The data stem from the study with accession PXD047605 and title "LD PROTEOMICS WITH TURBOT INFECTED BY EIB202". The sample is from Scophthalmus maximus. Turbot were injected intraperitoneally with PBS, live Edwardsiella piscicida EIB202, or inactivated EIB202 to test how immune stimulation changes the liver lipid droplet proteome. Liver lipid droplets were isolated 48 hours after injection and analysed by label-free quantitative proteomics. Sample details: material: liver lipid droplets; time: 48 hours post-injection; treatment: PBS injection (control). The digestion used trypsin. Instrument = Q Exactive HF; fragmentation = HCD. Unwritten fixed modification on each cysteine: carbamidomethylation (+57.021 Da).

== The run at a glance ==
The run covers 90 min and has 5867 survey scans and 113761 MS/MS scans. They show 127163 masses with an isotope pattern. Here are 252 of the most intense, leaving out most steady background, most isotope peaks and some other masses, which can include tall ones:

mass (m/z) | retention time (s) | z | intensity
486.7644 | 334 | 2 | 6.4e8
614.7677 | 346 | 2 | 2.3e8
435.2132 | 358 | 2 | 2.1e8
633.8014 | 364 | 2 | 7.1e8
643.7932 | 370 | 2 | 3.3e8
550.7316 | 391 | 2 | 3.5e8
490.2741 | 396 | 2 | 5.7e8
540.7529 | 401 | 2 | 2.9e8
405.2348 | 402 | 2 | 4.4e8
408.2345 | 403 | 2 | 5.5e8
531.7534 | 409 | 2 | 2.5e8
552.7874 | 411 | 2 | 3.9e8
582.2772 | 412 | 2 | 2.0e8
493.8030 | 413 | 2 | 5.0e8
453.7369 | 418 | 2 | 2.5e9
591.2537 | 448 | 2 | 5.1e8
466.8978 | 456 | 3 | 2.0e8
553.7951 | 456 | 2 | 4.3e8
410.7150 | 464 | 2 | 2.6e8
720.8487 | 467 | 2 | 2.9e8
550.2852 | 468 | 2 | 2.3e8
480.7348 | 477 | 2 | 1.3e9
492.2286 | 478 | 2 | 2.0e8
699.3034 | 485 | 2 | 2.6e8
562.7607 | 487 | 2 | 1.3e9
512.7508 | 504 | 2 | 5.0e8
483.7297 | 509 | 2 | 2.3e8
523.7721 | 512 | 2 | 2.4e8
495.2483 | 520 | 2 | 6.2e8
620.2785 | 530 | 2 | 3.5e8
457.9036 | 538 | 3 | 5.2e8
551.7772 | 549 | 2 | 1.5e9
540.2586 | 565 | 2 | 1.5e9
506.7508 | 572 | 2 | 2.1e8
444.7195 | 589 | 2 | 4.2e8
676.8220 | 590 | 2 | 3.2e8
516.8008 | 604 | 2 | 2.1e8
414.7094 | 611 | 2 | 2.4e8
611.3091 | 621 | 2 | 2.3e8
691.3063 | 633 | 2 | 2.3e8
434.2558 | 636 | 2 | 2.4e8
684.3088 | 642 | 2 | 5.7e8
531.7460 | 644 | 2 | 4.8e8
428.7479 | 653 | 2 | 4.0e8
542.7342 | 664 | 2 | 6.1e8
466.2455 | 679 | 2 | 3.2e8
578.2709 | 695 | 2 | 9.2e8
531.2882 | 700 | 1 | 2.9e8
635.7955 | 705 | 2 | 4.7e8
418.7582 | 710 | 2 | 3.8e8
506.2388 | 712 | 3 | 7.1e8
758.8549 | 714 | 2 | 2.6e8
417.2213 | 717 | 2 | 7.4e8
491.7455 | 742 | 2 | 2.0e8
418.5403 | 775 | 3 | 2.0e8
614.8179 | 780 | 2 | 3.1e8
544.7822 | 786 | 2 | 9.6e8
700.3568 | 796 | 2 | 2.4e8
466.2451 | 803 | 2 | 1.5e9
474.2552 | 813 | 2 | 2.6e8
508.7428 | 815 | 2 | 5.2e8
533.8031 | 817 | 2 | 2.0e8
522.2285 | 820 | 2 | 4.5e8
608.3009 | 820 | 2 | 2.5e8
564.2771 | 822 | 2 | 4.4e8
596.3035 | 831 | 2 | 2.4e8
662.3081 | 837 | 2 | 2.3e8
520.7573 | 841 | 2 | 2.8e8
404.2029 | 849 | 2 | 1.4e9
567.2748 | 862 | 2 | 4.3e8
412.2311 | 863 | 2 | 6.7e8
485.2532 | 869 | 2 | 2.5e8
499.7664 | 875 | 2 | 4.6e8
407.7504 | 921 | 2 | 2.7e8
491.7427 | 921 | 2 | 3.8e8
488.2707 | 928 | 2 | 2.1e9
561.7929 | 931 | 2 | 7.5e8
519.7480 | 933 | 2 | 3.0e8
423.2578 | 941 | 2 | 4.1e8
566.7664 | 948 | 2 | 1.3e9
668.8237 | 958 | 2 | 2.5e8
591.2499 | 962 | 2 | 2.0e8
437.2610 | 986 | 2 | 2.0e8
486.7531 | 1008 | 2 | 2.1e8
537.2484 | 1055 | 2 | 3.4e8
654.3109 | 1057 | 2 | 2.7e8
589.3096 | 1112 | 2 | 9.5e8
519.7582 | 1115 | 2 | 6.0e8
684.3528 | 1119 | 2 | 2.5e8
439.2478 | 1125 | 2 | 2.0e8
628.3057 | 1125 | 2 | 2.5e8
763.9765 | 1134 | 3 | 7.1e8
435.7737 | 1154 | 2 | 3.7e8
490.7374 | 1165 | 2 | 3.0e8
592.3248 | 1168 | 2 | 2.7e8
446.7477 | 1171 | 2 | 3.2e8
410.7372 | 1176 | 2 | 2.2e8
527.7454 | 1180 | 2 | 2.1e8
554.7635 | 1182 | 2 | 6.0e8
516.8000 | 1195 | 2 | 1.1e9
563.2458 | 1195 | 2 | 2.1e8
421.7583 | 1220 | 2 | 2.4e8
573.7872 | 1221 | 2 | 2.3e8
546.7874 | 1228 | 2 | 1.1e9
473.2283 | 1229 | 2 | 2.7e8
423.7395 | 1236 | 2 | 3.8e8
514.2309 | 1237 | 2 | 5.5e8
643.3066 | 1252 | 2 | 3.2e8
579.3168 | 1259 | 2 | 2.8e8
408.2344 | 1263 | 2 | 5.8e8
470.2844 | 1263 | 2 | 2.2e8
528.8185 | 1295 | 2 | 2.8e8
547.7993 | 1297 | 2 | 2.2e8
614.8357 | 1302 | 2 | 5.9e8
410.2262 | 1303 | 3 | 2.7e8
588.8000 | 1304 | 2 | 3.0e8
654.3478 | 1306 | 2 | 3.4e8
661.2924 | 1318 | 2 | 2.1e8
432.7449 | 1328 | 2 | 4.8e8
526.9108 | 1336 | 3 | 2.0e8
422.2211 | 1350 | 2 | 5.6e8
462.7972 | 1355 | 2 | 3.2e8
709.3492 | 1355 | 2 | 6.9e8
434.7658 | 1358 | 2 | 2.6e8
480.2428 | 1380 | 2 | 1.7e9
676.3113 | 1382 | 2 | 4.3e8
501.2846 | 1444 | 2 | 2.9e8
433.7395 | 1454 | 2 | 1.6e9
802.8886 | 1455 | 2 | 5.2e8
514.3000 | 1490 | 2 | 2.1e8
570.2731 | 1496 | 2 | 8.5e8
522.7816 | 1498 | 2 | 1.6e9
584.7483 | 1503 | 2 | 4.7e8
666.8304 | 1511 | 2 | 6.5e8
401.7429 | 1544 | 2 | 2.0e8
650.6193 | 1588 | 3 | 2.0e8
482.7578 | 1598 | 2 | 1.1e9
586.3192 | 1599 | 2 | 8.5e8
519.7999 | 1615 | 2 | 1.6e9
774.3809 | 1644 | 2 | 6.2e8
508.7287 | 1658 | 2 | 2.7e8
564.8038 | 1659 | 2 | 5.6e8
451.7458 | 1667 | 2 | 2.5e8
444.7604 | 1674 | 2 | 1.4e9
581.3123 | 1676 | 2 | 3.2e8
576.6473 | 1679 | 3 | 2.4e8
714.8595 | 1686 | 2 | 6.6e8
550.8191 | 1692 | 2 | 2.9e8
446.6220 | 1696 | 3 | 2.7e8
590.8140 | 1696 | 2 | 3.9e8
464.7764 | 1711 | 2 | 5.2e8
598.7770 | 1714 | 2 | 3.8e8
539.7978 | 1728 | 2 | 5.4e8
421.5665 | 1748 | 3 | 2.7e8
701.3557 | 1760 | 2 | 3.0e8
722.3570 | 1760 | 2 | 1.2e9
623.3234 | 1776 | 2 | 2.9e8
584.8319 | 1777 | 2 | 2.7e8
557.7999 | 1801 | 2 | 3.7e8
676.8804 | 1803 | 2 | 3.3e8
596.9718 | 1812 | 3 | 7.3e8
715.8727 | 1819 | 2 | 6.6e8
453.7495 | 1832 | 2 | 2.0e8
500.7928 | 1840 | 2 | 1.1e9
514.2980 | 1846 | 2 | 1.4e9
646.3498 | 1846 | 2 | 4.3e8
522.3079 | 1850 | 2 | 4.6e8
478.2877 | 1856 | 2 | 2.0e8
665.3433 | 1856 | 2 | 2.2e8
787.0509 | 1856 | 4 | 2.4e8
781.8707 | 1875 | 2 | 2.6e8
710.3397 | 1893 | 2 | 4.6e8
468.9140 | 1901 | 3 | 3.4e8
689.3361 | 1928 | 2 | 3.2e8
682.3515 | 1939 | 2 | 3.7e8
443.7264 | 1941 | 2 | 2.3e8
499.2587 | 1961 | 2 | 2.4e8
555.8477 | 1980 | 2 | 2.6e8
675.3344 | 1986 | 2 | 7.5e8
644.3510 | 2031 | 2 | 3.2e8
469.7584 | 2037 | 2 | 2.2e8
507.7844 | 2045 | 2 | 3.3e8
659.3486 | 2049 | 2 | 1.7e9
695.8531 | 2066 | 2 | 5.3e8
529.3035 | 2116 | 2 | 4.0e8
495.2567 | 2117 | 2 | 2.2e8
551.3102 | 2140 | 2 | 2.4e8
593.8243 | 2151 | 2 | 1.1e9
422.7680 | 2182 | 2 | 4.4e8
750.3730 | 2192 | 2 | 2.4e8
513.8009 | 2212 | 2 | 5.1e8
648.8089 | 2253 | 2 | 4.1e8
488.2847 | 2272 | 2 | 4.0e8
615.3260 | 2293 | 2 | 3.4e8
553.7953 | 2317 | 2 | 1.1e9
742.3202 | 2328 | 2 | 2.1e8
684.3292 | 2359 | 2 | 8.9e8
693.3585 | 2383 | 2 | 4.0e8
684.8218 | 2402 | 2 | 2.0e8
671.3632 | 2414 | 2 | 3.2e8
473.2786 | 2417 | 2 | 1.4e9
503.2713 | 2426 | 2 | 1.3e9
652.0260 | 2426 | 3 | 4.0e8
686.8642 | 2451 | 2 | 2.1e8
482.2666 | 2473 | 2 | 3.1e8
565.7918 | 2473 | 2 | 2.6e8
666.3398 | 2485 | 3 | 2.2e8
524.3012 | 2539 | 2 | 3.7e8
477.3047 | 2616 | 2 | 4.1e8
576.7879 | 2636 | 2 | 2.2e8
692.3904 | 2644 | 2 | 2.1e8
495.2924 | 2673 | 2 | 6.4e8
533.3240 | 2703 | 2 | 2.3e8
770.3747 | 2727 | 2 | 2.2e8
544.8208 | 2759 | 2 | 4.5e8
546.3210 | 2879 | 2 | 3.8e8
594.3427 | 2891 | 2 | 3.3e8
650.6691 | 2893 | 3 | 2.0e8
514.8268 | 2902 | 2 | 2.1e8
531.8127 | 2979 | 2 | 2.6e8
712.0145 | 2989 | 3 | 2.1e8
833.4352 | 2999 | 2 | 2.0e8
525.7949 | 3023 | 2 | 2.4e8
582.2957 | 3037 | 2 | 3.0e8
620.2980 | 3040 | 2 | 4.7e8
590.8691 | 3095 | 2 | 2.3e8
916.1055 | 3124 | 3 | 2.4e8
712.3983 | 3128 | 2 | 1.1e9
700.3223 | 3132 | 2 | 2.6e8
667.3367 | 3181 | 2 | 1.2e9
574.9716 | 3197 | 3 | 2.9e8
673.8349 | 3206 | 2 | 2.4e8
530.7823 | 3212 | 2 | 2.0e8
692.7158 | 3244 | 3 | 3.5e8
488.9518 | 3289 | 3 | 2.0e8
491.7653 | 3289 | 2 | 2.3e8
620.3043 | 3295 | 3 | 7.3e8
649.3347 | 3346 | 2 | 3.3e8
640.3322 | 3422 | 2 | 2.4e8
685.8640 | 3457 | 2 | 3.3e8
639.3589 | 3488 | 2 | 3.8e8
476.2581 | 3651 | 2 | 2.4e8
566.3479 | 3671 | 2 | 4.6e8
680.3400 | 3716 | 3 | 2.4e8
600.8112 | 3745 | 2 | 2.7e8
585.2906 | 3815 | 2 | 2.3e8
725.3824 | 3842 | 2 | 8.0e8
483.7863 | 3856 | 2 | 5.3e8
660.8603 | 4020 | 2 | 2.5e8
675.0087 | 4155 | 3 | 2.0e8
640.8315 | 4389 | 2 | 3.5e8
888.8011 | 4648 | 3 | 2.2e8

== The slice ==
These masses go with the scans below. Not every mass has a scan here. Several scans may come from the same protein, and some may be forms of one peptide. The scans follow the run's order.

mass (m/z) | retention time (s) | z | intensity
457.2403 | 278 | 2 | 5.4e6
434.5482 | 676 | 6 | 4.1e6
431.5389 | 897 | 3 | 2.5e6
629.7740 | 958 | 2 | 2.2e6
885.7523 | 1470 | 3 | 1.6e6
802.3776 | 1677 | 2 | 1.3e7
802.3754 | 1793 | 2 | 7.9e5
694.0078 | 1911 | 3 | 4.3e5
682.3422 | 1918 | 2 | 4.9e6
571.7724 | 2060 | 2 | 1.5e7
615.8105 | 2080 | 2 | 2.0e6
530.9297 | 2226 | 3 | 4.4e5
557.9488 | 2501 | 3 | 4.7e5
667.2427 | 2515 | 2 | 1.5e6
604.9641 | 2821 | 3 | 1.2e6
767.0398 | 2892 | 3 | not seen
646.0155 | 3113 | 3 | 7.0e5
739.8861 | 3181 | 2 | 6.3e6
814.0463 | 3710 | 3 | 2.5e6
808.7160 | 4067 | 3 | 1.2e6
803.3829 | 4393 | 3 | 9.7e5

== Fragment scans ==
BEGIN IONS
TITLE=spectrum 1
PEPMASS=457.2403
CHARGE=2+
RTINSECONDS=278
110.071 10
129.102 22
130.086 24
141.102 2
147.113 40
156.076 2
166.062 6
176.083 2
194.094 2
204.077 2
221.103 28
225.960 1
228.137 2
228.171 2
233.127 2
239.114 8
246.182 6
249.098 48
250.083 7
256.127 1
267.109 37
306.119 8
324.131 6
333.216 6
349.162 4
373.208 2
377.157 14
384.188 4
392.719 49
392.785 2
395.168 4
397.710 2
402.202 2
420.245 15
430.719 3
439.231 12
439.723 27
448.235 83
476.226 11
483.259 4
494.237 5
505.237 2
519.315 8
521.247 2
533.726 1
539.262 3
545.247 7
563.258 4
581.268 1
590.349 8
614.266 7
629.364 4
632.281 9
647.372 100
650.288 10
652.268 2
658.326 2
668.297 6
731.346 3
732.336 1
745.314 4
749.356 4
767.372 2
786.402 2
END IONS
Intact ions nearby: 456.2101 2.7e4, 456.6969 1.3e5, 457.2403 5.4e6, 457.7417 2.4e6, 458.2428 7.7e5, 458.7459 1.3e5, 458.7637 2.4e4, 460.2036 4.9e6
Peak identities:
| m/z | ion |
|---|---|
| 147.113 | y1 +K |
| 246.182 | y2 +V |
| 333.216 | y3 +S |
| 420.245 | y4 +S |
| 519.315 | y5 +V |
| 590.349 | y6 +A |
| 647.372 | y7 +G |
| 392.719 | y8 2+ +H |
| 267.109 | b2 +EH |
| 324.131 | b3 +G |
| 395.168 | b4 +A |
| 494.237 | b5 +V |
| 581.268 | b6 +S |
| 668.297 | b7 +S |
| 767.372 | b8 +V |
| 384.188 | b8 2+ |
| 129.102 | y1-H2O |
| 130.086 | y1-NH3 |
| 228.171 | y2-H2O |
| 629.364 | y7-H2O |
| 249.098 | b2-H2O |
| 306.119 | b3-H2O |
| 377.157 | b4-H2O |
| 476.226 | b5-H2O |
| 563.258 | b6-H2O |
| 650.288 | b7-H2O |
| 749.356 | b8-H2O |
| 239.114 | a2 |
| 448.235 | precursor-H2O 2+ |
| 373.208 | internal VSSV |
| 110.071 | imm(H) |
Peptide call: EHGAVSSVK
ID confidence: firm, 99%
Next best: -
From: Cathepsin F (SMAX5B_019132, A0A2U9C7B9)

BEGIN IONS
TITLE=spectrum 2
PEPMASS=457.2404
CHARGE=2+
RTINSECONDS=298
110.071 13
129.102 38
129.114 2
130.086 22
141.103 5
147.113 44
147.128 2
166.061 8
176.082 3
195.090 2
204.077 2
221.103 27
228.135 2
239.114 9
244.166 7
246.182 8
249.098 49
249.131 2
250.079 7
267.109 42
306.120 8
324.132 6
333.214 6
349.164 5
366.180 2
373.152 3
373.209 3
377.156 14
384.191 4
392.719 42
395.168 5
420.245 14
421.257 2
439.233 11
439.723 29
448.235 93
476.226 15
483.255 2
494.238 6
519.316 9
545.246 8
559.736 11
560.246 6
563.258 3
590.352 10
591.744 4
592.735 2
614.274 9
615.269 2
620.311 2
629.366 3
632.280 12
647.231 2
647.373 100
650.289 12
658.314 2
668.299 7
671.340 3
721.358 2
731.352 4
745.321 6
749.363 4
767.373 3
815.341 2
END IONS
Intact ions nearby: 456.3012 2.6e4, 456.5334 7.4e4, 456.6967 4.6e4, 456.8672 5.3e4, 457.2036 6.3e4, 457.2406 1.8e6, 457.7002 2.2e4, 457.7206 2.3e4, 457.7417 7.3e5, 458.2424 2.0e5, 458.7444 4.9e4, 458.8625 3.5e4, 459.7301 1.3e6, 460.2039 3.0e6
The same precursor as scan 1 and at about the same time. Recurring here: scan 1's y1, y2, y3, y4, y5, y6, y7 and y8 2+.
Peak identities:
| m/z | ion |
|---|---|
| 147.113 | y1 +K |
| 246.182 | y2 +V |
| 333.214 | y3 +S |
| 420.245 | y4 +S |
| 519.316 | y5 +V |
| 590.352 | y6 +A |
| 647.373 | y7 +G |
| 392.719 | y8 2+ +H |
| 267.109 | b2 +EH |
| 324.132 | b3 +G |
| 395.168 | b4 +A |
| 494.238 | b5 +V |
| 668.299 | b7 +SS |
| 767.373 | b8 +V |
| 384.191 | b8 2+ |
| 129.102 | y1-H2O |
| 130.086 | y1-NH3 |
| 629.366 | y7-H2O |
| 249.098 | b2-H2O |
| 306.120 | b3-H2O |
| 377.156 | b4-H2O |
| 476.226 | b5-H2O |
| 563.258 | b6-H2O |
| 650.289 | b7-H2O |
| 749.363 | b8-H2O |
| 239.114 | a2 |
| 448.235 | precursor-H2O 2+ |
| 195.090 | internal HG |
| 228.135 | internal GAV |
| 373.209 | internal VSSV |
| 110.071 | imm(H) |
Peptide call: EHGAVSSVK
ID confidence: firm, 99%
Next best: -
From: Cathepsin F (SMAX5B_019132, A0A2U9C7B9)

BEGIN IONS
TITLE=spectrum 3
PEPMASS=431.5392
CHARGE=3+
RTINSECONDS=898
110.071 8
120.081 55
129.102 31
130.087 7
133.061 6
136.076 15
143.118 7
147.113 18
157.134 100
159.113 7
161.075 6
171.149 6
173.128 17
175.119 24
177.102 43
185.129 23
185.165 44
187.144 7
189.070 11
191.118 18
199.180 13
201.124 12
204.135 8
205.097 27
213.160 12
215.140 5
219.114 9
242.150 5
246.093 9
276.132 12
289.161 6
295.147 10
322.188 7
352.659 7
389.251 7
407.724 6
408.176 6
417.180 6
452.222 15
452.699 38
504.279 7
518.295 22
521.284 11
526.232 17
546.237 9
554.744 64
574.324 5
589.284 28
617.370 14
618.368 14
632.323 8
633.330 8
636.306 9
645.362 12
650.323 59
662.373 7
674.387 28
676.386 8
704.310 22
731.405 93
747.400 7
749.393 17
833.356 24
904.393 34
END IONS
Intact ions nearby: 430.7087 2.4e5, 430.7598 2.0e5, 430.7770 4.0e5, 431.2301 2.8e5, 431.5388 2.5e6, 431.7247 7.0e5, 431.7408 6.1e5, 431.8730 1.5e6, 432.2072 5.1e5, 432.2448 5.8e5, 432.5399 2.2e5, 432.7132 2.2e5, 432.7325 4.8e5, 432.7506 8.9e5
Peak identities:
| m/z | ion |
|---|---|
| 175.119 | y1 +R |
| 289.161 | y2 +N |
| 452.222 | y3 +Y |
| 589.284 | y4 +H |
| 295.147 | y4 2+ |
| 704.310 | y5 +D |
| 352.659 | y5 2+ |
| 833.356 | y6 +E |
| 417.180 | y6 2+ |
| 904.393 | y7 +A |
| 452.699 | y7 2+ |
| 526.232 | y8 2+ +F |
| 554.744 | y9 2+ +G |
| 185.129 | b2 +AL |
| 242.150 | b3 +G |
| 408.176 | y6-H2O 2+ |
| 157.134 | a2 |
| 177.102 | internal GF-CO |
| 191.118 | internal FA-CO |
| 205.097 | internal GF |
| 219.114 | internal FA |
| 276.132 | internal GFA |
| 110.071 | imm(H) |
| 120.081 | imm(F) |
| 136.076 | imm(Y) |
Peptide call: ALGFAEDHYNR
ID confidence: firm, 99%
Next best: -
From: Cathepsin F (SMAX5B_019132, A0A2U9C7B9)

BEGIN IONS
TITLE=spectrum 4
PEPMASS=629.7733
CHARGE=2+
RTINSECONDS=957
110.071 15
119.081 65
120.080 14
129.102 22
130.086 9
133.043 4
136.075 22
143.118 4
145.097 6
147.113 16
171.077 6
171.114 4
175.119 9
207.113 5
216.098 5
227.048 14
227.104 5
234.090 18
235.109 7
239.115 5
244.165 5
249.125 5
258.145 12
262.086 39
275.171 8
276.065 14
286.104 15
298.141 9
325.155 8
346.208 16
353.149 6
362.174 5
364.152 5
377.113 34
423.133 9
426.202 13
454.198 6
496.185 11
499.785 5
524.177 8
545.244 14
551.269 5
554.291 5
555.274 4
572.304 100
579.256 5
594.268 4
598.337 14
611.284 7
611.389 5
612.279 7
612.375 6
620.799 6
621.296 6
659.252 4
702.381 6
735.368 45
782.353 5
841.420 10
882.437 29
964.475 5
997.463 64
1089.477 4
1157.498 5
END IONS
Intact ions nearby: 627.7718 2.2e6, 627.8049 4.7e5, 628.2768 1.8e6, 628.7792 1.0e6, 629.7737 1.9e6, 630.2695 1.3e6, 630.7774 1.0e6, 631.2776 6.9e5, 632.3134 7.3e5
Peak identities:
| m/z | ion |
|---|---|
| 147.113 | y1 +K |
| 275.171 | y2 +Q |
| 346.208 | y3 +A |
| 572.304 | y5 +PE |
| 735.368 | y6 +Y |
| 882.437 | y7 +F |
| 997.463 | y8 +D |
| 1157.498 | y9 +C |
| 579.256 | y9 2+ |
| 262.086 | b2 +TC |
| 377.113 | b3 +D |
| 524.177 | b4 +F |
| 129.102 | y1-H2O |
| 130.086 | y1-NH3 |
| 258.145 | y2-NH3 |
| 554.291 | y5-H2O |
| 555.274 | y5-NH3 |
| 234.090 | a2 |
| 496.185 | a4 |
| 227.104 | internal PE |
| 276.065 | internal CD |
| 298.141 | internal PEA |
| 423.133 | internal CDF |
| 120.080 | imm(F) |
| 133.043 | imm(C(cam)) |
| 136.075 | imm(Y) |
Peptide call: TCDFYPEAQK
ID confidence: firm, 99%
Next best: -
From: Cathepsin F (SMAX5B_019132, A0A2U9C7B9)

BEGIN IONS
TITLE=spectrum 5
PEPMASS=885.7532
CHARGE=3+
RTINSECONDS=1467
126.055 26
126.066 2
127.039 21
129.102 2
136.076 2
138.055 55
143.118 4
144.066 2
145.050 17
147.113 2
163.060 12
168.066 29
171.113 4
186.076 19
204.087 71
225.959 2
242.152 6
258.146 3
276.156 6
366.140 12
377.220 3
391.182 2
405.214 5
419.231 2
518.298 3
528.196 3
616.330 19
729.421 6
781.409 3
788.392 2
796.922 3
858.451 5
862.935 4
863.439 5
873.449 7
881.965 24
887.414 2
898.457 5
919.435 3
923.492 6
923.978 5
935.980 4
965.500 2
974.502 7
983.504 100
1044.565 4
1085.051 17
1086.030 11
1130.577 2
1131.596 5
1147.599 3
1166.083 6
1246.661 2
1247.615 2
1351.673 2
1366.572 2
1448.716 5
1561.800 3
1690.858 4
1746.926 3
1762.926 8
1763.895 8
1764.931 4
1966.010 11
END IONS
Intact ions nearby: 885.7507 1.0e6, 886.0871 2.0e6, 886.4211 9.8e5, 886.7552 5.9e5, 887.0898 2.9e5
Peak identities:
| m/z | ion |
|---|---|
| 147.113 | y1 +K |
| 276.156 | y2 +E |
| 391.182 | y3 +D |
| 616.330 | y5 +PK |
| 729.421 | y6 +L |
| 858.451 | y7 +E |
| 1044.565 | y9 +SV |
| 1131.596 | y10 +S |
| 796.922 | y14 2+ |
| 171.113 | b2 +VA |
| 242.152 | b3 +A |
| 405.214 | b4 +Y |
| 518.298 | b5 +I |
| 1147.599 | b11 |
| 129.102 | y1-H2O |
| 258.146 | y2-H2O |
| 788.392 | b8-H2O |
| 1130.577 | b11-NH3 |
| 143.118 | a2 |
| 377.220 | a4 |
| 138.055 | ox HexNAc fragment |
| 144.066 | ox HexNAc fragment |
| 168.066 | ox HexNAc-2H2O |
| 186.076 | ox HexNAc-H2O |
| 204.087 | ox HexNAc |
| 366.140 | ox HexHexNAc |
| 528.196 | ox Hex2HexNAc |
| 881.965 | Y0 2+ |
| 983.504 | Y1 2+ |
| 1085.051 | Y2 2+ |
| 1166.083 | Y3 2+ |
| 1762.926 | Y0 |
| 1966.010 | Y1 |
| 419.231 | internal AAYI |
| 136.076 | imm(Y) |
Peptide call: VAAYIN(HexNAc2Hex3)SSVELPKDEK
ID confidence: good, 90%
Next best: -
From: Cathepsin F (SMAX5B_019132, A0A2U9C7B9)

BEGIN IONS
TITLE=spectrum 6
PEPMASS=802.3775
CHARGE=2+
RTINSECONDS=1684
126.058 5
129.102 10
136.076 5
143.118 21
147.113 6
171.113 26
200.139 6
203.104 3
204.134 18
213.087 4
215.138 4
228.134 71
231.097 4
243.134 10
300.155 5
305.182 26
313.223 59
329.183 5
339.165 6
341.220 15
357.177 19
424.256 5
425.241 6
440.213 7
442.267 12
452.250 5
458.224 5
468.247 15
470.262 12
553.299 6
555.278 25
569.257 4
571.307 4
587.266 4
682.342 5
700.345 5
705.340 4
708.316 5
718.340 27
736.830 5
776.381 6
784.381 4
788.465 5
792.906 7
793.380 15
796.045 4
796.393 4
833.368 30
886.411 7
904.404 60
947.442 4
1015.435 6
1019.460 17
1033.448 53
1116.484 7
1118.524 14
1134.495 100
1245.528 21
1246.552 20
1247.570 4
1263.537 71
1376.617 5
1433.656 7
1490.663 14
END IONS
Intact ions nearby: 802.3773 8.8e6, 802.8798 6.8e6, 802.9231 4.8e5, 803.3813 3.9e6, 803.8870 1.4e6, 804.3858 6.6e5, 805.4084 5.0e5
Peak identities:
| m/z | ion |
|---|---|
| 147.113 | y1 +K |
| 204.134 | y2 +G |
| 305.182 | y3 +T |
| 468.247 | y4 +Y |
| 555.278 | y5 +S |
| 718.340 | y6 +Y |
| 833.368 | y7 +D |
| 904.404 | y8 +A |
| 1033.448 | y9 +E |
| 1134.495 | y10 +T |
| 1263.537 | y11 +E |
| 1376.617 | y12 +L |
| 1433.656 | y13 +G |
| 1490.663 | y14 +G |
| 171.113 | b2 +LG |
| 228.134 | b3 +G |
| 341.220 | b4 +L |
| 470.262 | b5 +E |
| 571.307 | b6 +T |
| 700.345 | b7 +E |
| 886.411 | b9 +AD |
| 129.102 | y1-H2O |
| 1015.435 | y9-H2O |
| 1116.484 | y10-H2O |
| 1245.528 | y11-H2O |
| 708.316 | y13-H2O 2+ |
| 736.830 | y14-H2O 2+ |
| 452.250 | b5-H2O |
| 553.299 | b6-H2O |
| 682.342 | b7-H2O |
| 143.118 | a2 |
| 200.139 | a3 |
| 313.223 | a4 |
| 442.267 | a5 |
| 793.380 | precursor-H2O 2+ |
| 203.104 | internal ET-CO |
| 213.087 | internal ET-H2O |
| 215.138 | internal LE-CO |
| 231.097 | internal ET |
| 243.134 | internal LE |
| 300.155 | internal GLE |
| 357.177 | internal GGLE |
| 136.076 | imm(Y) |
Peptide call: LGGLETEADYSYTGK
ID confidence: firm, 99%
Next best: -
From: Cathepsin F (SMAX5B_019132, A0A2U9C7B9)

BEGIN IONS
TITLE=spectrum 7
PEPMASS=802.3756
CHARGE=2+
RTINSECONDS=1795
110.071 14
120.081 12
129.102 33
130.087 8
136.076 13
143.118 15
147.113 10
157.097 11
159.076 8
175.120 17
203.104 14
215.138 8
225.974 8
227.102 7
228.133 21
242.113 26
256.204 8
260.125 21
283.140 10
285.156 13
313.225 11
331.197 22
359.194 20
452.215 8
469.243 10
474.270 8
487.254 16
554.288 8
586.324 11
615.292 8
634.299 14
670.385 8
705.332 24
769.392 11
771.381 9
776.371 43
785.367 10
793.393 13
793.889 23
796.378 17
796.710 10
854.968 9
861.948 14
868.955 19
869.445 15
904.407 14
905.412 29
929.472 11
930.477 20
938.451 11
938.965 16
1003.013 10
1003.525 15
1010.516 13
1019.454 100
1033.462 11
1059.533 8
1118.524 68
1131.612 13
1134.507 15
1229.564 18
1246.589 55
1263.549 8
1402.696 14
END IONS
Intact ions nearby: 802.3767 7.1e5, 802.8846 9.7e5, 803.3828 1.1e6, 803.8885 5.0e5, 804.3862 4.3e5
Same precursor as scan 6, but 2 min later. The peaks in common include scan 6's b3, y1, y8, y9, y10 and y11.
Peak identities:
| m/z | ion |
|---|---|
| 147.113 | y1 +K |
| 904.407 | y8 |
| 1033.462 | y9 +E |
| 1134.507 | y10 +T |
| 1263.549 | y11 +E |
| 228.133 | b3 +LGG |
| 771.381 | b8 |
| 129.102 | y1-H2O |
| 130.087 | y1-NH3 |
| 143.118 | a2 |
| 136.076 | imm(Y) |
Peptide call: LGGLETEADYSYTGK
ID confidence: good, 90%
Next best: -
From: Cathepsin F (SMAX5B_019132, A0A2U9C7B9)
Another precursor seems to contribute: TTGVQVNEAACDLAR/2 at m/z 802.89, with y1 175.120, b2 203.104, b3 260.125, b4 359.194, y4 474.270, b5 487.254, b6 586.324, y5 634.299, y6 705.332, y7 776.371, y8 905.412, y9 1019.454, y10 1118.524, y11 1246.589

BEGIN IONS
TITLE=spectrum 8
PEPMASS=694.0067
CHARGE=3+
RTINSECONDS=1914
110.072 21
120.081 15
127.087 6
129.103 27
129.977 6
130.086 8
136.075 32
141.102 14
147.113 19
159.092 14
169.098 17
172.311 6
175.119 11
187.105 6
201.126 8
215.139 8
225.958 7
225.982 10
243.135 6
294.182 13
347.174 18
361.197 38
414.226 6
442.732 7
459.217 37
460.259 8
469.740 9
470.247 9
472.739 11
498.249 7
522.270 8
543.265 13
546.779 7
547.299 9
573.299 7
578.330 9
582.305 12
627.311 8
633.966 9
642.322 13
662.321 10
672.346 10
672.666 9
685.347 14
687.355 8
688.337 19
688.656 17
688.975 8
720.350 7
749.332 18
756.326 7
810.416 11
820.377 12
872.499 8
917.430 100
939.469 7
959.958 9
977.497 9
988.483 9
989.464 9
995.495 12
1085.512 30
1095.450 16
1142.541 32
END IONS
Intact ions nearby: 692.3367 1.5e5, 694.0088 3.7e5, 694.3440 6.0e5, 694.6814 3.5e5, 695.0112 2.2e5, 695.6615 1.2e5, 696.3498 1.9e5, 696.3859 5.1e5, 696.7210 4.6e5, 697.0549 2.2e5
Peak identities:
| m/z | ion |
|---|---|
| 175.119 | y1 +R |
| 361.197 | y2 +W |
| 749.332 | y5 +SWD |
| 820.377 | y6 +A |
| 917.430 | y7 +P |
| 459.217 | y7 2+ |
| 988.483 | y8 +A |
| 1085.512 | y9 +P |
| 543.265 | y9 2+ |
| 1142.541 | y10 +G |
| 470.247 | b4 |
| 642.322 | b6 +AT |
| 810.416 | b8 +PA |
| 469.740 | b9 2+ +Q |
| 995.495 | b10 +G |
| 498.249 | b10 2+ |
| 546.779 | b11 2+ +P |
| 582.305 | b12 2+ +A |
| 662.321 | y12-H2O 2+ |
| 578.330 | b6-CH4SO |
| 977.497 | b10-H2O |
| 573.299 | b12-H2O 2+ |
| 688.337 | precursor-NH3 3+ |
| 141.102 | internal PA-CO |
| 169.098 | internal PA |
| 522.270 | internal PAQGPA |
| 159.092 | imm(W) |
Peptide call: PM(ox)KPATPAQGPAPASWDWR
ID confidence: good, 90%
Next best: -
From: Cathepsin F (SMAX5B_019132, A0A2U9C7B9)

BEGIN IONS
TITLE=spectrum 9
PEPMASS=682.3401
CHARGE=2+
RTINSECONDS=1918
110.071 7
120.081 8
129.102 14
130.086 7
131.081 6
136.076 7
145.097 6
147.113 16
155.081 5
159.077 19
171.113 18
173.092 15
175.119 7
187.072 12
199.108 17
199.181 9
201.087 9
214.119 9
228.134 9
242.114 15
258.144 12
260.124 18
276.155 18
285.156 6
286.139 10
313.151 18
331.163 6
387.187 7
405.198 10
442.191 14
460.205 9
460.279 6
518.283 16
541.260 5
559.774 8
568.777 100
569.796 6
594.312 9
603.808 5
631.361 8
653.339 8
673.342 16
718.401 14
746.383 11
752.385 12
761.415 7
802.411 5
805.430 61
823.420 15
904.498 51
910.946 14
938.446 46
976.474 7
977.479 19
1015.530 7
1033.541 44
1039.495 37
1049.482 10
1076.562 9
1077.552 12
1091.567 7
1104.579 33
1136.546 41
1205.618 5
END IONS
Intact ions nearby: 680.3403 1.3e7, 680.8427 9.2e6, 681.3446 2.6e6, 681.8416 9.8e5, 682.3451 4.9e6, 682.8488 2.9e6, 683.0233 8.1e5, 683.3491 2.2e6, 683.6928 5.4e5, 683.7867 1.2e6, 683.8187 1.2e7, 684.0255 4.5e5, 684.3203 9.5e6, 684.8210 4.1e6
Peak identities:
| m/z | ion |
|---|---|
| 147.113 | y1 +K |
| 276.155 | y2 +E |
| 460.279 | y4 +AI |
| 752.385 | y6 +YE |
| 823.420 | y7 +A |
| 938.446 | y8 +N(deam) |
| 1039.495 | y9 +T |
| 1136.546 | y10 +P |
| 568.777 | y10 2+ |
| 228.134 | b3 +GGL |
| 541.260 | b6 +PTN(deam) |
| 129.102 | y1-H2O |
| 130.086 | y1-NH3 |
| 258.144 | y2-H2O |
| 559.774 | y10-H2O 2+ |
| 673.342 | precursor-H2O 2+ |
| 136.076 | imm(Y) |
Peptide call: GGLPTN(deam)AYEAIEK
ID confidence: firm, 99%
Next best: -
From: Cathepsin F (SMAX5B_019132, A0A2U9C7B9)

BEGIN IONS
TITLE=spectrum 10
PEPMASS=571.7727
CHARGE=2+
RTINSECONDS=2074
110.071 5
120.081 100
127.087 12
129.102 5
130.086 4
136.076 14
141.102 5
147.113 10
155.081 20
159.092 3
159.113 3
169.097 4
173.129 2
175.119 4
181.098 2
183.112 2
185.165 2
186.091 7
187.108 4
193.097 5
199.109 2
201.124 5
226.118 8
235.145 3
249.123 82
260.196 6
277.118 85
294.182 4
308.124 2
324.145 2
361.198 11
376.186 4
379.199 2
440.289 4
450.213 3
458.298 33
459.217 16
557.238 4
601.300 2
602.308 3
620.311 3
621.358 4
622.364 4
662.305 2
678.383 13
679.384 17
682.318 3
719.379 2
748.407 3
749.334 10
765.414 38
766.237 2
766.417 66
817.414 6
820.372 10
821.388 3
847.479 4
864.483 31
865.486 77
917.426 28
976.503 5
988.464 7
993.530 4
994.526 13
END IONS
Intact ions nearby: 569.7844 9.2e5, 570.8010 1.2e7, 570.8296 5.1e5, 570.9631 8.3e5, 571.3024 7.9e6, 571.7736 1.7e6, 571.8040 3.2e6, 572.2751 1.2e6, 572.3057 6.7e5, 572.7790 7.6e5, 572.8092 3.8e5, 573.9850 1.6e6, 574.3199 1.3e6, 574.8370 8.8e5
Relative to scan 8, this peptide measures about 937.47 Da lighter. Shared peaks include scan 8's y1, y2, y5, y6, y7, y7 2+ and y8.
Peak identities:
| m/z | ion |
|---|---|
| 175.119 | y1 +R |
| 361.198 | y2 +W |
| 662.305 | y4 +WD |
| 749.334 | y5 +S |
| 820.372 | y6 +A |
| 917.426 | y7 +P |
| 459.217 | y7 2+ |
| 988.464 | y8 +A |
| 155.081 | b2 +GP |
| 226.118 | b3 +A |
| 450.213 | y7-H2O 2+ |
| 127.087 | a2 |
| 159.092 | imm(W) |
Peptide call: GPAPASWDWR
ID confidence: firm, 99%
Next best: -
From: Cathepsin F (SMAX5B_019132, A0A2U9C7B9)

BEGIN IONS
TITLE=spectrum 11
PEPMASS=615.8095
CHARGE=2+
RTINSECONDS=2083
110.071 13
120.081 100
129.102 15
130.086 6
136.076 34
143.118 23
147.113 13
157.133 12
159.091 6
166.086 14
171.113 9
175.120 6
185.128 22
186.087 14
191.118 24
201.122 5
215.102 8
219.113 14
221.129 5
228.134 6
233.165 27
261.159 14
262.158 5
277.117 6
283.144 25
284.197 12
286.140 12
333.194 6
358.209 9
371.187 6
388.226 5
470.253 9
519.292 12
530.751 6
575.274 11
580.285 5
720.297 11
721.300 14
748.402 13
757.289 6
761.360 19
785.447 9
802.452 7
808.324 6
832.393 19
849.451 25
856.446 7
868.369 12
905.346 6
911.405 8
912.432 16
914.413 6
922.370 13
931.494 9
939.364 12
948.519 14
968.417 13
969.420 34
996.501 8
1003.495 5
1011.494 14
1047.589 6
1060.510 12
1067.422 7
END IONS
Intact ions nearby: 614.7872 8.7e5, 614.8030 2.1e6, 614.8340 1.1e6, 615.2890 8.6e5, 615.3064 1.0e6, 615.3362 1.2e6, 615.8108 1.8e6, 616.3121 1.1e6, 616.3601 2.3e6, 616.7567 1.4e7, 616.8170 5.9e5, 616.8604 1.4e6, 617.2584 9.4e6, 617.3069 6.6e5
Peak identities:
| m/z | ion |
|---|---|
| 175.120 | y1 +R |
| 575.274 | y5 |
| 761.360 | y6 +W |
| 832.393 | y7 +A |
| 215.102 | b2 +VD |
| 286.140 | b3 +A |
| 470.253 | b5 +LA |
| 159.091 | imm(W) |
Peptide call: VDALAWSPESR
ID confidence: good, 90%
Next best: -
From: Nucleoporin Nup37 (F2P81_018996, A0A6A4SFE9)
Another precursor seems to contribute: IAVVTGAVM(ox)GIGK/2 at m/z 616.36, with y1 147.113, b2 185.128, b3 284.197, y8 748.402, y9 849.451, y10 948.519, y11 1047.589

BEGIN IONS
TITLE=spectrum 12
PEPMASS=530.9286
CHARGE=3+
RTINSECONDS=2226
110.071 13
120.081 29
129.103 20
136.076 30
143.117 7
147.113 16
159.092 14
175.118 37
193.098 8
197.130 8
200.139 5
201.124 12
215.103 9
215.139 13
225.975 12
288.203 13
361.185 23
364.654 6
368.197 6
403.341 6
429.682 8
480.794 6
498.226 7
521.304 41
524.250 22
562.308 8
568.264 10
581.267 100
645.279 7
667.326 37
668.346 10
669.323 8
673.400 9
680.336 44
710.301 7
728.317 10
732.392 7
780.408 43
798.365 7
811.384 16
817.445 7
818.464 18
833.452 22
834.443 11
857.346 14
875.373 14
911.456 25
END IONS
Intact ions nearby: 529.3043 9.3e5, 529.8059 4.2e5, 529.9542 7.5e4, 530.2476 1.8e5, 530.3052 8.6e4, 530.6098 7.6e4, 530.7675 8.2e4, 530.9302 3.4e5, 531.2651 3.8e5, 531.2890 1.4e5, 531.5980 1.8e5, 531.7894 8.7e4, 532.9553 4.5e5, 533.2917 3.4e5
Peak identities:
| m/z | ion |
|---|---|
| 175.118 | y1 +R |
| 361.185 | y3 +GE |
| 524.250 | y4 +Y |
| 581.267 | y5 +G |
| 680.336 | y6 +V |
| 811.384 | y7 +M |
| 568.264 | b5 |
| 667.326 | b6 +V |
| 780.408 | b7 +L |
| 911.456 | b8 +M |
| 110.071 | imm(H) |
| 136.076 | imm(Y) |
Peptide call: MIDHAVLMVGYGER
ID confidence: firm, 99%
Next best: -
From: Cathepsin F (SMAX5B_019132, A0A2U9C7B9)

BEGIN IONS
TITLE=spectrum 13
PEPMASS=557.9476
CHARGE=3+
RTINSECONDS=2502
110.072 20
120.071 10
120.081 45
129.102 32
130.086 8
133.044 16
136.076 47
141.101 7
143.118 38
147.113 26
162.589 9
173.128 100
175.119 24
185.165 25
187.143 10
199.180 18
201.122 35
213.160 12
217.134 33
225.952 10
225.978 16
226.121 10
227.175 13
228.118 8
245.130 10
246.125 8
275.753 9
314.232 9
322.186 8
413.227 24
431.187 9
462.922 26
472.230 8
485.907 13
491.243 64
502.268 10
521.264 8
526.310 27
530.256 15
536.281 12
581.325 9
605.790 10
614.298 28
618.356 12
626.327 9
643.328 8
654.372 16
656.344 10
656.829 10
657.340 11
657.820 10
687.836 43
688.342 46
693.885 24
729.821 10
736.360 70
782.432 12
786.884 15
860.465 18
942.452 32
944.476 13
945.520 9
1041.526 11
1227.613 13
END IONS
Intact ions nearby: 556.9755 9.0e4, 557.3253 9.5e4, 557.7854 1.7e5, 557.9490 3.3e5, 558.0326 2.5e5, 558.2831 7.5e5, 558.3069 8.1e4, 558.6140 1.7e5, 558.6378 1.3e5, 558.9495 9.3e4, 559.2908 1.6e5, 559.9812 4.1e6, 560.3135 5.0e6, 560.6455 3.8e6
Peak identities:
| m/z | ion |
|---|---|
| 175.119 | y1 +R |
| 413.227 | y3 +TH |
| 526.310 | y4 +L |
| 654.372 | y5 +Q |
| 782.432 | y6 +Q |
| 942.452 | y7 +C |
| 1041.526 | y8 +V |
| 521.264 | y8 2+ |
| 1227.613 | y10 +GE |
| 614.298 | y10 2+ |
| 687.836 | y11 2+ +F |
| 736.360 | y12 2+ +P |
| 491.243 | y12 3+ |
| 201.122 | b2 +SL |
| 502.268 | b5 +PFG |
| 605.790 | y10-NH3 2+ |
| 173.128 | a2 |
| 217.134 | internal PF-CO |
| 245.130 | internal PF |
| 110.072 | imm(H) |
| 120.081 | imm(F) |
| 133.044 | imm(C(cam)) |
| 688.342 | y11 2+ M+1 |
Peptide call: SLPFGEVCQQLTHR
ID confidence: firm, 99%
Next best: -
From: X-ray repair cross-complementing protein 5 (F2P81_020956, A0A6A4S112)

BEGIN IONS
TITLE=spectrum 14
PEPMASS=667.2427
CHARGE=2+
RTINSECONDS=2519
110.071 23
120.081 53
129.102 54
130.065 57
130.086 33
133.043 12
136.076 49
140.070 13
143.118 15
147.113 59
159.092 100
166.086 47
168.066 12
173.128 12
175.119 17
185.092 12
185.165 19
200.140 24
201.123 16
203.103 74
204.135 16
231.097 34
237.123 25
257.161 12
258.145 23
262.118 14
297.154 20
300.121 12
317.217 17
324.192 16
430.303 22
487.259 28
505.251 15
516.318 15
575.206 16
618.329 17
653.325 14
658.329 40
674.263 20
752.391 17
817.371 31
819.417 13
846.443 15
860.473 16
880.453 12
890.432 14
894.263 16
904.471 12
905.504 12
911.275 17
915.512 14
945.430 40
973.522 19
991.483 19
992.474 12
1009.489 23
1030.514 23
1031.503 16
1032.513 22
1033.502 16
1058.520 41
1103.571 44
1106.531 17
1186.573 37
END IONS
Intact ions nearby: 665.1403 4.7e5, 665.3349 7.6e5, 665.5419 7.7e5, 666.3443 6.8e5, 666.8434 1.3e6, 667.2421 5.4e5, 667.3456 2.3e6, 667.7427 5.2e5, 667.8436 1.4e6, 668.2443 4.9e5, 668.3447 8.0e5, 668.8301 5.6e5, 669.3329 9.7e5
Peak identities:
| m/z | ion |
|---|---|
| 166.086 | y1 +F |
| 237.123 | y2 +A |
| 911.275 | b8 |
| 894.263 | b8-NH3 |
| 120.081 | imm(F) |
| 133.043 | imm(C(cam)) |
| 159.092 | imm(W) |
Peptide call: NQGM(ox)CGSCWAF
ID confidence: tentative, 45%
Next best: -
From: Cathepsin F (SMAX5B_019132, A0A2U9C7B9), if the peptide is right

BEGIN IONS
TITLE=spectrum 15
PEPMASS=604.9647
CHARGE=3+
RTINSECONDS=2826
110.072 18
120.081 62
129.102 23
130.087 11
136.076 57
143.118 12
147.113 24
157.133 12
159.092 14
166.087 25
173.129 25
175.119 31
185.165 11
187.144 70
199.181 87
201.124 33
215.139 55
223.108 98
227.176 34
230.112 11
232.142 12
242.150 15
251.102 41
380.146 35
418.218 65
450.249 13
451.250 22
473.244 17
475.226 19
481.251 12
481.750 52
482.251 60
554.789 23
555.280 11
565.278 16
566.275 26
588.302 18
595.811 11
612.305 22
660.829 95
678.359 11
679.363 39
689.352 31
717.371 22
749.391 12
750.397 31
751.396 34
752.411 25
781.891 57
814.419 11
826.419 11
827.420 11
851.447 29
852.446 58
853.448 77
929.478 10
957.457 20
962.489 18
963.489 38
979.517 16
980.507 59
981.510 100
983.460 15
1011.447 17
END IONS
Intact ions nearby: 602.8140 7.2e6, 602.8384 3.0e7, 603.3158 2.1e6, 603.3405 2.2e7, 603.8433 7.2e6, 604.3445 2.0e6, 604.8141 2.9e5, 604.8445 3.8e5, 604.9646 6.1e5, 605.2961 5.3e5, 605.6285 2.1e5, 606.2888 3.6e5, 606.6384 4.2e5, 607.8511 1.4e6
Peak identities:
| m/z | ion |
|---|---|
| 147.113 | y1 +K |
| 215.139 | b2 +IT |
| 717.371 | b7 |
| 481.251 | b9 2+ +MI |
| 554.789 | b10 2+ +F |
| 612.305 | b11 2+ +D |
| 660.829 | b12 2+ +P |
| 129.102 | y1-H2O |
| 130.087 | y1-NH3 |
| 187.144 | a2 |
| 120.081 | imm(F) |
Peptide call: ITGDKTTMIFDPNMTK
ID confidence: tentative, 45%
Next best: -
From: Eukaryotic translation initiation factor 2 subunit 2 (eif2s2, A0A8D3AVW0), if the peptide is right

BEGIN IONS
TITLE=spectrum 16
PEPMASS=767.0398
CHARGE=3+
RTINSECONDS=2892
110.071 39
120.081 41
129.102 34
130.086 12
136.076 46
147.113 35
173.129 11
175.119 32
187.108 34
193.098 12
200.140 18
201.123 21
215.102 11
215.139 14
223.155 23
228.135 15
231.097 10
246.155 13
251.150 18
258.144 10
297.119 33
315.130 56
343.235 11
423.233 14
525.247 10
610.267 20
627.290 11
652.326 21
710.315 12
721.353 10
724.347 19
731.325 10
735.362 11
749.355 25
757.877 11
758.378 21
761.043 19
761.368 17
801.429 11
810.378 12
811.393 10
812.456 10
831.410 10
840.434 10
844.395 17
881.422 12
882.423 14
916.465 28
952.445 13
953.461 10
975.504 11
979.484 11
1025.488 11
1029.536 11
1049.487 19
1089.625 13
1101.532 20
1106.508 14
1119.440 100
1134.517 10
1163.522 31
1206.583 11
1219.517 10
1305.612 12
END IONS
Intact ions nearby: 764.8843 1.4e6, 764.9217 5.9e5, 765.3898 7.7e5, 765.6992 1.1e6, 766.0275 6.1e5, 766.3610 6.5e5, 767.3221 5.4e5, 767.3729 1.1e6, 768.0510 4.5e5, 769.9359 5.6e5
Peak identities:
| m/z | ion |
|---|---|
| 175.119 | y1 +R |
| 423.233 | y3 +TF |
| 801.429 | y6 +QIH |
| 916.465 | y7 +D |
| 1029.536 | y8 +L |
| 844.395 | y14 2+ |
| 251.150 | b2 +HI |
| 840.434 | b7 |
| 721.353 | y12-H2O 2+ |
| 223.155 | a2 |
| 761.043 | precursor-H2O 3+ |
| 761.368 | precursor-NH3 3+ |
| 110.071 | imm(H) |
| 120.081 | imm(F) |
Peptide call: HIM(ox)LTLDEEDGLDQIHTFR
ID confidence: good, 85%
Next best: -
From: X-ray repair cross-complementing protein 5 (F2P81_020956, A0A6A4S112)

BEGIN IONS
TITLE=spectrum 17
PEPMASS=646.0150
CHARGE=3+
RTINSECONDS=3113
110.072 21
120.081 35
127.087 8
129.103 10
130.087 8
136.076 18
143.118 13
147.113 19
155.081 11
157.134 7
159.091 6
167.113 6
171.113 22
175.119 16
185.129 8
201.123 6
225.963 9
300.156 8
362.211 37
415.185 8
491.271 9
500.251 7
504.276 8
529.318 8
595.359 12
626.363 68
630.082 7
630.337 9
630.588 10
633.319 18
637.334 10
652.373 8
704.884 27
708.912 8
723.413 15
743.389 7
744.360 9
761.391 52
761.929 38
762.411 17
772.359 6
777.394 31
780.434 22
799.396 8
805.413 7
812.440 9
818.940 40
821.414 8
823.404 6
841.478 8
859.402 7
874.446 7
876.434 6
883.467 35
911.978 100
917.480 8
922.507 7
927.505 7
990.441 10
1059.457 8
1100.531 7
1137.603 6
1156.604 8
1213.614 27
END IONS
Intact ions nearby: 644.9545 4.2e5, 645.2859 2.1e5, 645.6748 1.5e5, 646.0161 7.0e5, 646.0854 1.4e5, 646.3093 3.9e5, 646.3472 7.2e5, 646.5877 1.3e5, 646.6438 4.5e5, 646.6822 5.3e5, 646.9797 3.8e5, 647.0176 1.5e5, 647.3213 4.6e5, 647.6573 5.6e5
Peak identities:
| m/z | ion |
|---|---|
| 175.119 | y1 +R |
| 626.363 | y6 |
| 723.413 | y7 +P |
| 362.211 | y7 2+ |
| 780.434 | y8 +G |
| 927.505 | y9 +F |
| 704.884 | y13 2+ |
| 818.940 | y15 2+ +DL |
| 883.467 | y16 2+ +E |
| 911.978 | y17 2+ +G |
| 171.113 | b2 +LG |
| 300.156 | b3 +E |
| 415.185 | b4 +D |
| 799.396 | b7 +LDR |
| 1156.604 | b10 +PLF |
| 1213.614 | b11 +G |
| 143.118 | a2 |
| 127.087 | internal GP-CO |
| 155.081 | internal GP |
| 120.081 | imm(F) |
Peptide call: LGEDLDRPLFGPPGSPIR
ID confidence: firm, 99%
Next best: -
From: Cathepsin F (SMAX5B_019132, A0A2U9C7B9)

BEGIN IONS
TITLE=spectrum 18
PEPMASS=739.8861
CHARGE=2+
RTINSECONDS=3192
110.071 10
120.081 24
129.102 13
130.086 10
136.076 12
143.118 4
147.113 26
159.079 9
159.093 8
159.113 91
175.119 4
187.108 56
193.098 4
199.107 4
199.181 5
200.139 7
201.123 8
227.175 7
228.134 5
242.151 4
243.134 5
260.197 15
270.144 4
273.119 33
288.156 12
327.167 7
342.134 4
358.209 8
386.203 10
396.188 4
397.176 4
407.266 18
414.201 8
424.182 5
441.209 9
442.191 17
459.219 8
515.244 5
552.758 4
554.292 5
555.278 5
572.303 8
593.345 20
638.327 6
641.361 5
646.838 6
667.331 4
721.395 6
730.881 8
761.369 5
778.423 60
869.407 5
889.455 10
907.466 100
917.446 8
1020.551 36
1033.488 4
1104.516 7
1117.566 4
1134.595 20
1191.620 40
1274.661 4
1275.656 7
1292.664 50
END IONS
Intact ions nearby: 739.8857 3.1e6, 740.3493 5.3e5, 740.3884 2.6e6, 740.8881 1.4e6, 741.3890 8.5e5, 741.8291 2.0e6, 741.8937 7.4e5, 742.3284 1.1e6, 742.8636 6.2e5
Peak identities:
| m/z | ion |
|---|---|
| 147.113 | y1 +K |
| 260.197 | y2 +L |
| 407.266 | y3 +F |
| 593.345 | y4 +W |
| 778.423 | y6 +GQ |
| 907.466 | y7 +E |
| 1020.551 | y8 +I |
| 1134.595 | y9 +N |
| 1191.620 | y10 +G |
| 1292.664 | y11 +T |
| 646.838 | y11 2+ |
| 187.108 | b2 +SV |
| 288.156 | b3 +T |
| 459.219 | b5 +GN |
| 572.303 | b6 +I |
| 129.102 | y1-H2O |
| 130.086 | y1-NH3 |
| 889.455 | y7-H2O |
| 1117.566 | y9-NH3 |
| 1274.661 | y11-H2O |
| 638.327 | y11-NH3 2+ |
| 270.144 | b3-H2O |
| 327.167 | b4-H2O |
| 441.209 | b5-H2O |
| 442.191 | b5-NH3 |
| 554.292 | b6-H2O |
| 555.278 | b6-NH3 |
| 869.407 | b9-NH3 |
| 159.113 | a2 |
| 730.881 | precursor-H2O 2+ |
| 200.139 | internal NI-CO |
| 201.123 | internal VT |
| 228.134 | internal NI |
| 243.134 | internal IE |
| 273.119 | internal TGN |
| 386.203 | internal TGNI |
| 414.201 | internal GNIE |
| 120.081 | imm(F) |
| 159.093 | imm(W) |
Peptide call: SVTGNIEGQWFLK
ID confidence: firm, 99%
Next best: -
From: Cathepsin F (SMAX5B_019132, A0A2U9C7B9)

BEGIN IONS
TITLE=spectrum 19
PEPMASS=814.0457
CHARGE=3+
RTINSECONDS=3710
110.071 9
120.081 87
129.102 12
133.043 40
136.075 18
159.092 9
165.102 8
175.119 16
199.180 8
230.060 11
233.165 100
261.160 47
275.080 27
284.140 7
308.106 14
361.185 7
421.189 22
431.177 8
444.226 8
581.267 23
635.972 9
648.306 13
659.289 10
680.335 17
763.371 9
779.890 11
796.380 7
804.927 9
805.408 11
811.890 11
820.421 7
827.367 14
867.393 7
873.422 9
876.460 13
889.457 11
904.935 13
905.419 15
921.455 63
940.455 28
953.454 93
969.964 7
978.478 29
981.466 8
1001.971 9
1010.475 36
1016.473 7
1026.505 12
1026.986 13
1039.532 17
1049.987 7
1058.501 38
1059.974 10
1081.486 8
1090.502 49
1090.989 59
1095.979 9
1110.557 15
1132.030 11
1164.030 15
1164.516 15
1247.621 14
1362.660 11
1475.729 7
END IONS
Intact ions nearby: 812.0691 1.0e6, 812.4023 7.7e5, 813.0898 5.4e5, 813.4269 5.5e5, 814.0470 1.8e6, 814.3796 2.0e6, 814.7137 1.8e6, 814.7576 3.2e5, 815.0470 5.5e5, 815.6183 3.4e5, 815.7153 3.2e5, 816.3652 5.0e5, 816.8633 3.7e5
Compared with scan 12, the neutral mass is about 849.35 Da heavier. The peaks in common include that scan's y1, y3, y5 and y6.
Peak identities:
| m/z | ion |
|---|---|
| 175.119 | y1 +R |
| 361.185 | y3 +GE |
| 581.267 | y5 +GY |
| 680.335 | y6 +V |
| 827.367 | y7 +M(ox) |
| 940.455 | y8 +L |
| 1039.532 | y9 +V |
| 1110.557 | y10 +A |
| 1247.621 | y11 +H |
| 1362.660 | y12 +D |
| 1475.729 | y13 +I |
| 811.890 | y14 2+ +M(ox) |
| 904.935 | y15 2+ +W |
| 953.454 | y16 2+ +P |
| 1010.475 | y17 2+ +N |
| 1090.502 | y18 2+ +C |
| 1164.030 | y19 2+ +F |
| 261.160 | b2 +IF |
| 421.189 | b3 +C |
| 763.371 | y7-CH4SO |
| 876.460 | y8-CH4SO |
| 779.890 | y14-CH4SO 2+ |
| 921.455 | y16-CH4SO 2+ |
| 978.478 | y17-CH4SO 2+ |
| 1001.971 | y17-NH3 2+ |
| 1081.486 | y18-H2O 2+ |
| 1132.030 | y19-CH4SO 2+ |
| 1059.974 | b18-H2O 2+ |
| 233.165 | a2 |
| 275.080 | internal CN |
| 284.140 | internal PW |
| 308.106 | internal FC |
| 431.177 | internal PWM(ox) |
| 659.289 | internal PWM(ox)ID |
| 110.071 | imm(H) |
| 120.081 | imm(F) |
| 133.043 | imm(C(cam)) |
| 136.075 | imm(Y) |
| 159.092 | imm(W) |
Peptide call: IFCNPWM(ox)IDHAVLM(ox)VGYGER
ID confidence: firm, 99%
Next best: -
From: Cathepsin F (SMAX5B_019132, A0A2U9C7B9)

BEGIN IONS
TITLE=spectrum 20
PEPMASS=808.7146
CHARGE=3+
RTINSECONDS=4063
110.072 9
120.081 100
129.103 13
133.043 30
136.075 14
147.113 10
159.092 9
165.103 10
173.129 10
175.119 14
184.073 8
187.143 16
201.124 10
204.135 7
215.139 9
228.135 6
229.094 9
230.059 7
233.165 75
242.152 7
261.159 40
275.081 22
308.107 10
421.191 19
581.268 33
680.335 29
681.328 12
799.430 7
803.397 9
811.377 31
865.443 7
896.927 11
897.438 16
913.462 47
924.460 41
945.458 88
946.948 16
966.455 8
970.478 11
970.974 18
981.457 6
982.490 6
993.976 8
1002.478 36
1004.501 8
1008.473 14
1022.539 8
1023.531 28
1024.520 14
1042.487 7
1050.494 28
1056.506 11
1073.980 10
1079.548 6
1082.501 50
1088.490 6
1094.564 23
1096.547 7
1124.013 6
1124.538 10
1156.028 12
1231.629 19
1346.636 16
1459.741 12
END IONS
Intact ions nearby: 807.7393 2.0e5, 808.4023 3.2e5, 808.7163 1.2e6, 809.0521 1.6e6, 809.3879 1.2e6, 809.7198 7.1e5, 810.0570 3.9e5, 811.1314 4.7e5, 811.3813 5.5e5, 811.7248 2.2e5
Compared with scan 19, this peptide measures about 15.99 Da lighter. Shared peaks include scan 19's b2, b3, y1, y5 and y6. Shifted by that mass: that scan's y7 to 811.377, y8 to 924.460, y9 to 1023.531, y10 to 1094.564, y11 to 1231.629.
Peak identities:
| m/z | ion |
|---|---|
| 175.119 | y1 +R |
| 581.268 | y5 |
| 680.335 | y6 +V |
| 811.377 | y7 +M |
| 924.460 | y8 +L |
| 1023.531 | y9 +V |
| 1094.564 | y10 +A |
| 1231.629 | y11 +H |
| 1346.636 | y12 +D |
| 1459.741 | y13 +I |
| 896.927 | y15 2+ +WM(ox) |
| 945.458 | y16 2+ +P |
| 1002.478 | y17 2+ +N |
| 1082.501 | y18 2+ +C |
| 1156.028 | y19 2+ +F |
| 261.159 | b2 +IF |
| 421.191 | b3 +C |
| 913.462 | y16-CH4SO 2+ |
| 970.478 | y17-CH4SO 2+ |
| 993.976 | y17-NH3 2+ |
| 1050.494 | y18-CH4SO 2+ |
| 1073.980 | y18-NH3 2+ |
| 233.165 | a2 |
| 275.081 | internal CN |
| 308.107 | internal FC |
| 110.072 | imm(H) |
| 120.081 | imm(F) |
| 133.043 | imm(C(cam)) |
| 136.075 | imm(Y) |
| 159.092 | imm(W) |
| 970.974 | y17-CH4SO 2+ M+1 |
Peptide call: IFCNPWM(ox)IDHAVLMVGYGER
ID confidence: firm, 99%
Next best: -
From: Cathepsin F (SMAX5B_019132, A0A2U9C7B9)

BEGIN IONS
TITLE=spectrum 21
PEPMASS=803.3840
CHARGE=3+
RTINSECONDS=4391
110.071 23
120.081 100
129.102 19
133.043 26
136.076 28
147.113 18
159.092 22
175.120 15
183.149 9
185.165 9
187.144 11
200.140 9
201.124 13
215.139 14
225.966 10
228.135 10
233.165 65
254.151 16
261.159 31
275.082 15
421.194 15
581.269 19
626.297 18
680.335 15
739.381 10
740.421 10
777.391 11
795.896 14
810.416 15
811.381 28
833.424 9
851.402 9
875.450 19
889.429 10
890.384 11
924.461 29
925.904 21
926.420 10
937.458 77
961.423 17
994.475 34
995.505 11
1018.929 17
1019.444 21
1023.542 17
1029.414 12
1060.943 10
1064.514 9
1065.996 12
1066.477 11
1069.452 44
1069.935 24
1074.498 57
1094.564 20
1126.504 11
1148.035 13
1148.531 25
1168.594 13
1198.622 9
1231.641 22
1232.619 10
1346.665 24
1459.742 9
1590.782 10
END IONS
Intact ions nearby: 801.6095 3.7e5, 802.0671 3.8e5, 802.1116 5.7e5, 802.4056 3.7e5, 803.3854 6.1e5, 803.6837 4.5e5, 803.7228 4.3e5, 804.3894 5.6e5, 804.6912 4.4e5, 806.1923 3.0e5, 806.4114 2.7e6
Against scan 20, this peptide measures about 15.99 Da lighter. Shared peaks include that scan's y6, y7, y8, y9, y10, y11, y12 and y13. Moved by the same mass, divided by the ion's charge: that scan's y16 2+ to 937.458, y17 2+ to 994.475, y18 2+ to 1074.498, y19 2+ to 1148.035.
Peak identities:
| m/z | ion |
|---|---|
| 175.120 | y1 +R |
| 581.269 | y5 |
| 680.335 | y6 +V |
| 811.381 | y7 +M |
| 924.461 | y8 +L |
| 1023.542 | y9 +V |
| 1094.564 | y10 +A |
| 1231.641 | y11 +H |
| 1346.665 | y12 +D |
| 1459.742 | y13 +I |
| 1590.782 | y14 +M |
| 795.896 | y14 2+ |
| 937.458 | y16 2+ +PW |
| 994.475 | y17 2+ +N |
| 1074.498 | y18 2+ +C |
| 1148.035 | y19 2+ +F |
| 261.159 | b2 +IF |
| 421.194 | b3 +C |
| 1065.996 | y18-NH3 2+ |
| 233.165 | a2 |
| 275.082 | internal CN |
| 110.071 | imm(H) |
| 120.081 | imm(F) |
| 133.043 | imm(C(cam)) |
| 136.076 | imm(Y) |
| 159.092 | imm(W) |
| 1148.531 | y19 2+ M+1 |
Peptide call: IFCNPWMIDHAVLMVGYGER
ID confidence: firm, 99%
Next best: -
From: Cathepsin F (SMAX5B_019132, A0A2U9C7B9)

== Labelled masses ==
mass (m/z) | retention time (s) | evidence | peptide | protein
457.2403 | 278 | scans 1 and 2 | EHGAVSSVK | Cathepsin F (A0A2U9C7B9)
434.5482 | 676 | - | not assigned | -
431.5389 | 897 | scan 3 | ALGFAEDHYNR | Cathepsin F (A0A2U9C7B9)
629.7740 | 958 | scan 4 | TCDFYPEAQK | Cathepsin F (A0A2U9C7B9)
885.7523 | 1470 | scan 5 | VAAYIN(HexNAc2Hex3)SSVELPKDEK | Cathepsin F (A0A2U9C7B9)
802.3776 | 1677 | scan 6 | LGGLETEADYSYTGK | Cathepsin F (A0A2U9C7B9)
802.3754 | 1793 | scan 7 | LGGLETEADYSYTGK | Cathepsin F (A0A2U9C7B9)
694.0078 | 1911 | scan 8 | PM(ox)KPATPAQGPAPASWDWR | Cathepsin F (A0A2U9C7B9)
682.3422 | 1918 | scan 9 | GGLPTN(deam)AYEAIEK | Cathepsin F (A0A2U9C7B9)
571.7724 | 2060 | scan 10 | GPAPASWDWR | Cathepsin F (A0A2U9C7B9)
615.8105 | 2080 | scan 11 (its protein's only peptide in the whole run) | VDALAWSPESR | Nucleoporin Nup37 (A0A6A4SFE9) (rests on one peptide)
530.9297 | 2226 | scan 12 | MIDHAVLMVGYGER | Cathepsin F (A0A2U9C7B9)
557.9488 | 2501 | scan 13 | SLPFGEVCQQLTHR | X-ray repair cross-complementing protein 5 (A0A6A4S112)
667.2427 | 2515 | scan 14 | NQGM(ox)CGSCWAF (only a guess) | Cathepsin F (A0A2U9C7B9), if the peptide is right
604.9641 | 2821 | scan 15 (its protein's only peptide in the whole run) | ITGDKTTMIFDPNMTK (only a guess) | eif2s2, if the peptide is right (rests on one peptide)
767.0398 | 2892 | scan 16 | HIM(ox)LTLDEEDGLDQIHTFR | X-ray repair cross-complementing protein 5 (A0A6A4S112)
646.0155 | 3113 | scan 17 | LGEDLDRPLFGPPGSPIR | Cathepsin F (A0A2U9C7B9)
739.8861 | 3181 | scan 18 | SVTGNIEGQWFLK | Cathepsin F (A0A2U9C7B9)
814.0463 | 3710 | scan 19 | IFCNPWM(ox)IDHAVLM(ox)VGYGER | Cathepsin F (A0A2U9C7B9)
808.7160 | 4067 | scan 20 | IFCNPWM(ox)IDHAVLMVGYGER | Cathepsin F (A0A2U9C7B9)
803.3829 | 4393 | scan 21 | IFCNPWMIDHAVLMVGYGER | Cathepsin F (A0A2U9C7B9)

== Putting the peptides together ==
- Scans 1, 2, 3, 4, 5, 6, 7, 8, 9, 10, 12, 17, 18, 19, 20 and 21: 12 peptides of Cathepsin F (SMAX5B_019132, A0A2U9C7B9). These scans cover residues 29-46, 57-67, 112-121, 254-281, 293-305, 329-356, 367-382 and 416-435 of its 599 residues. Scan 14 may belong here too.
- Scans 13 and 16: 2 peptides of X-ray repair cross-complementing protein 5 (F2P81_020956, A0A6A4S112). These scans cover residues 207-225 and 614-627 of its 740 residues.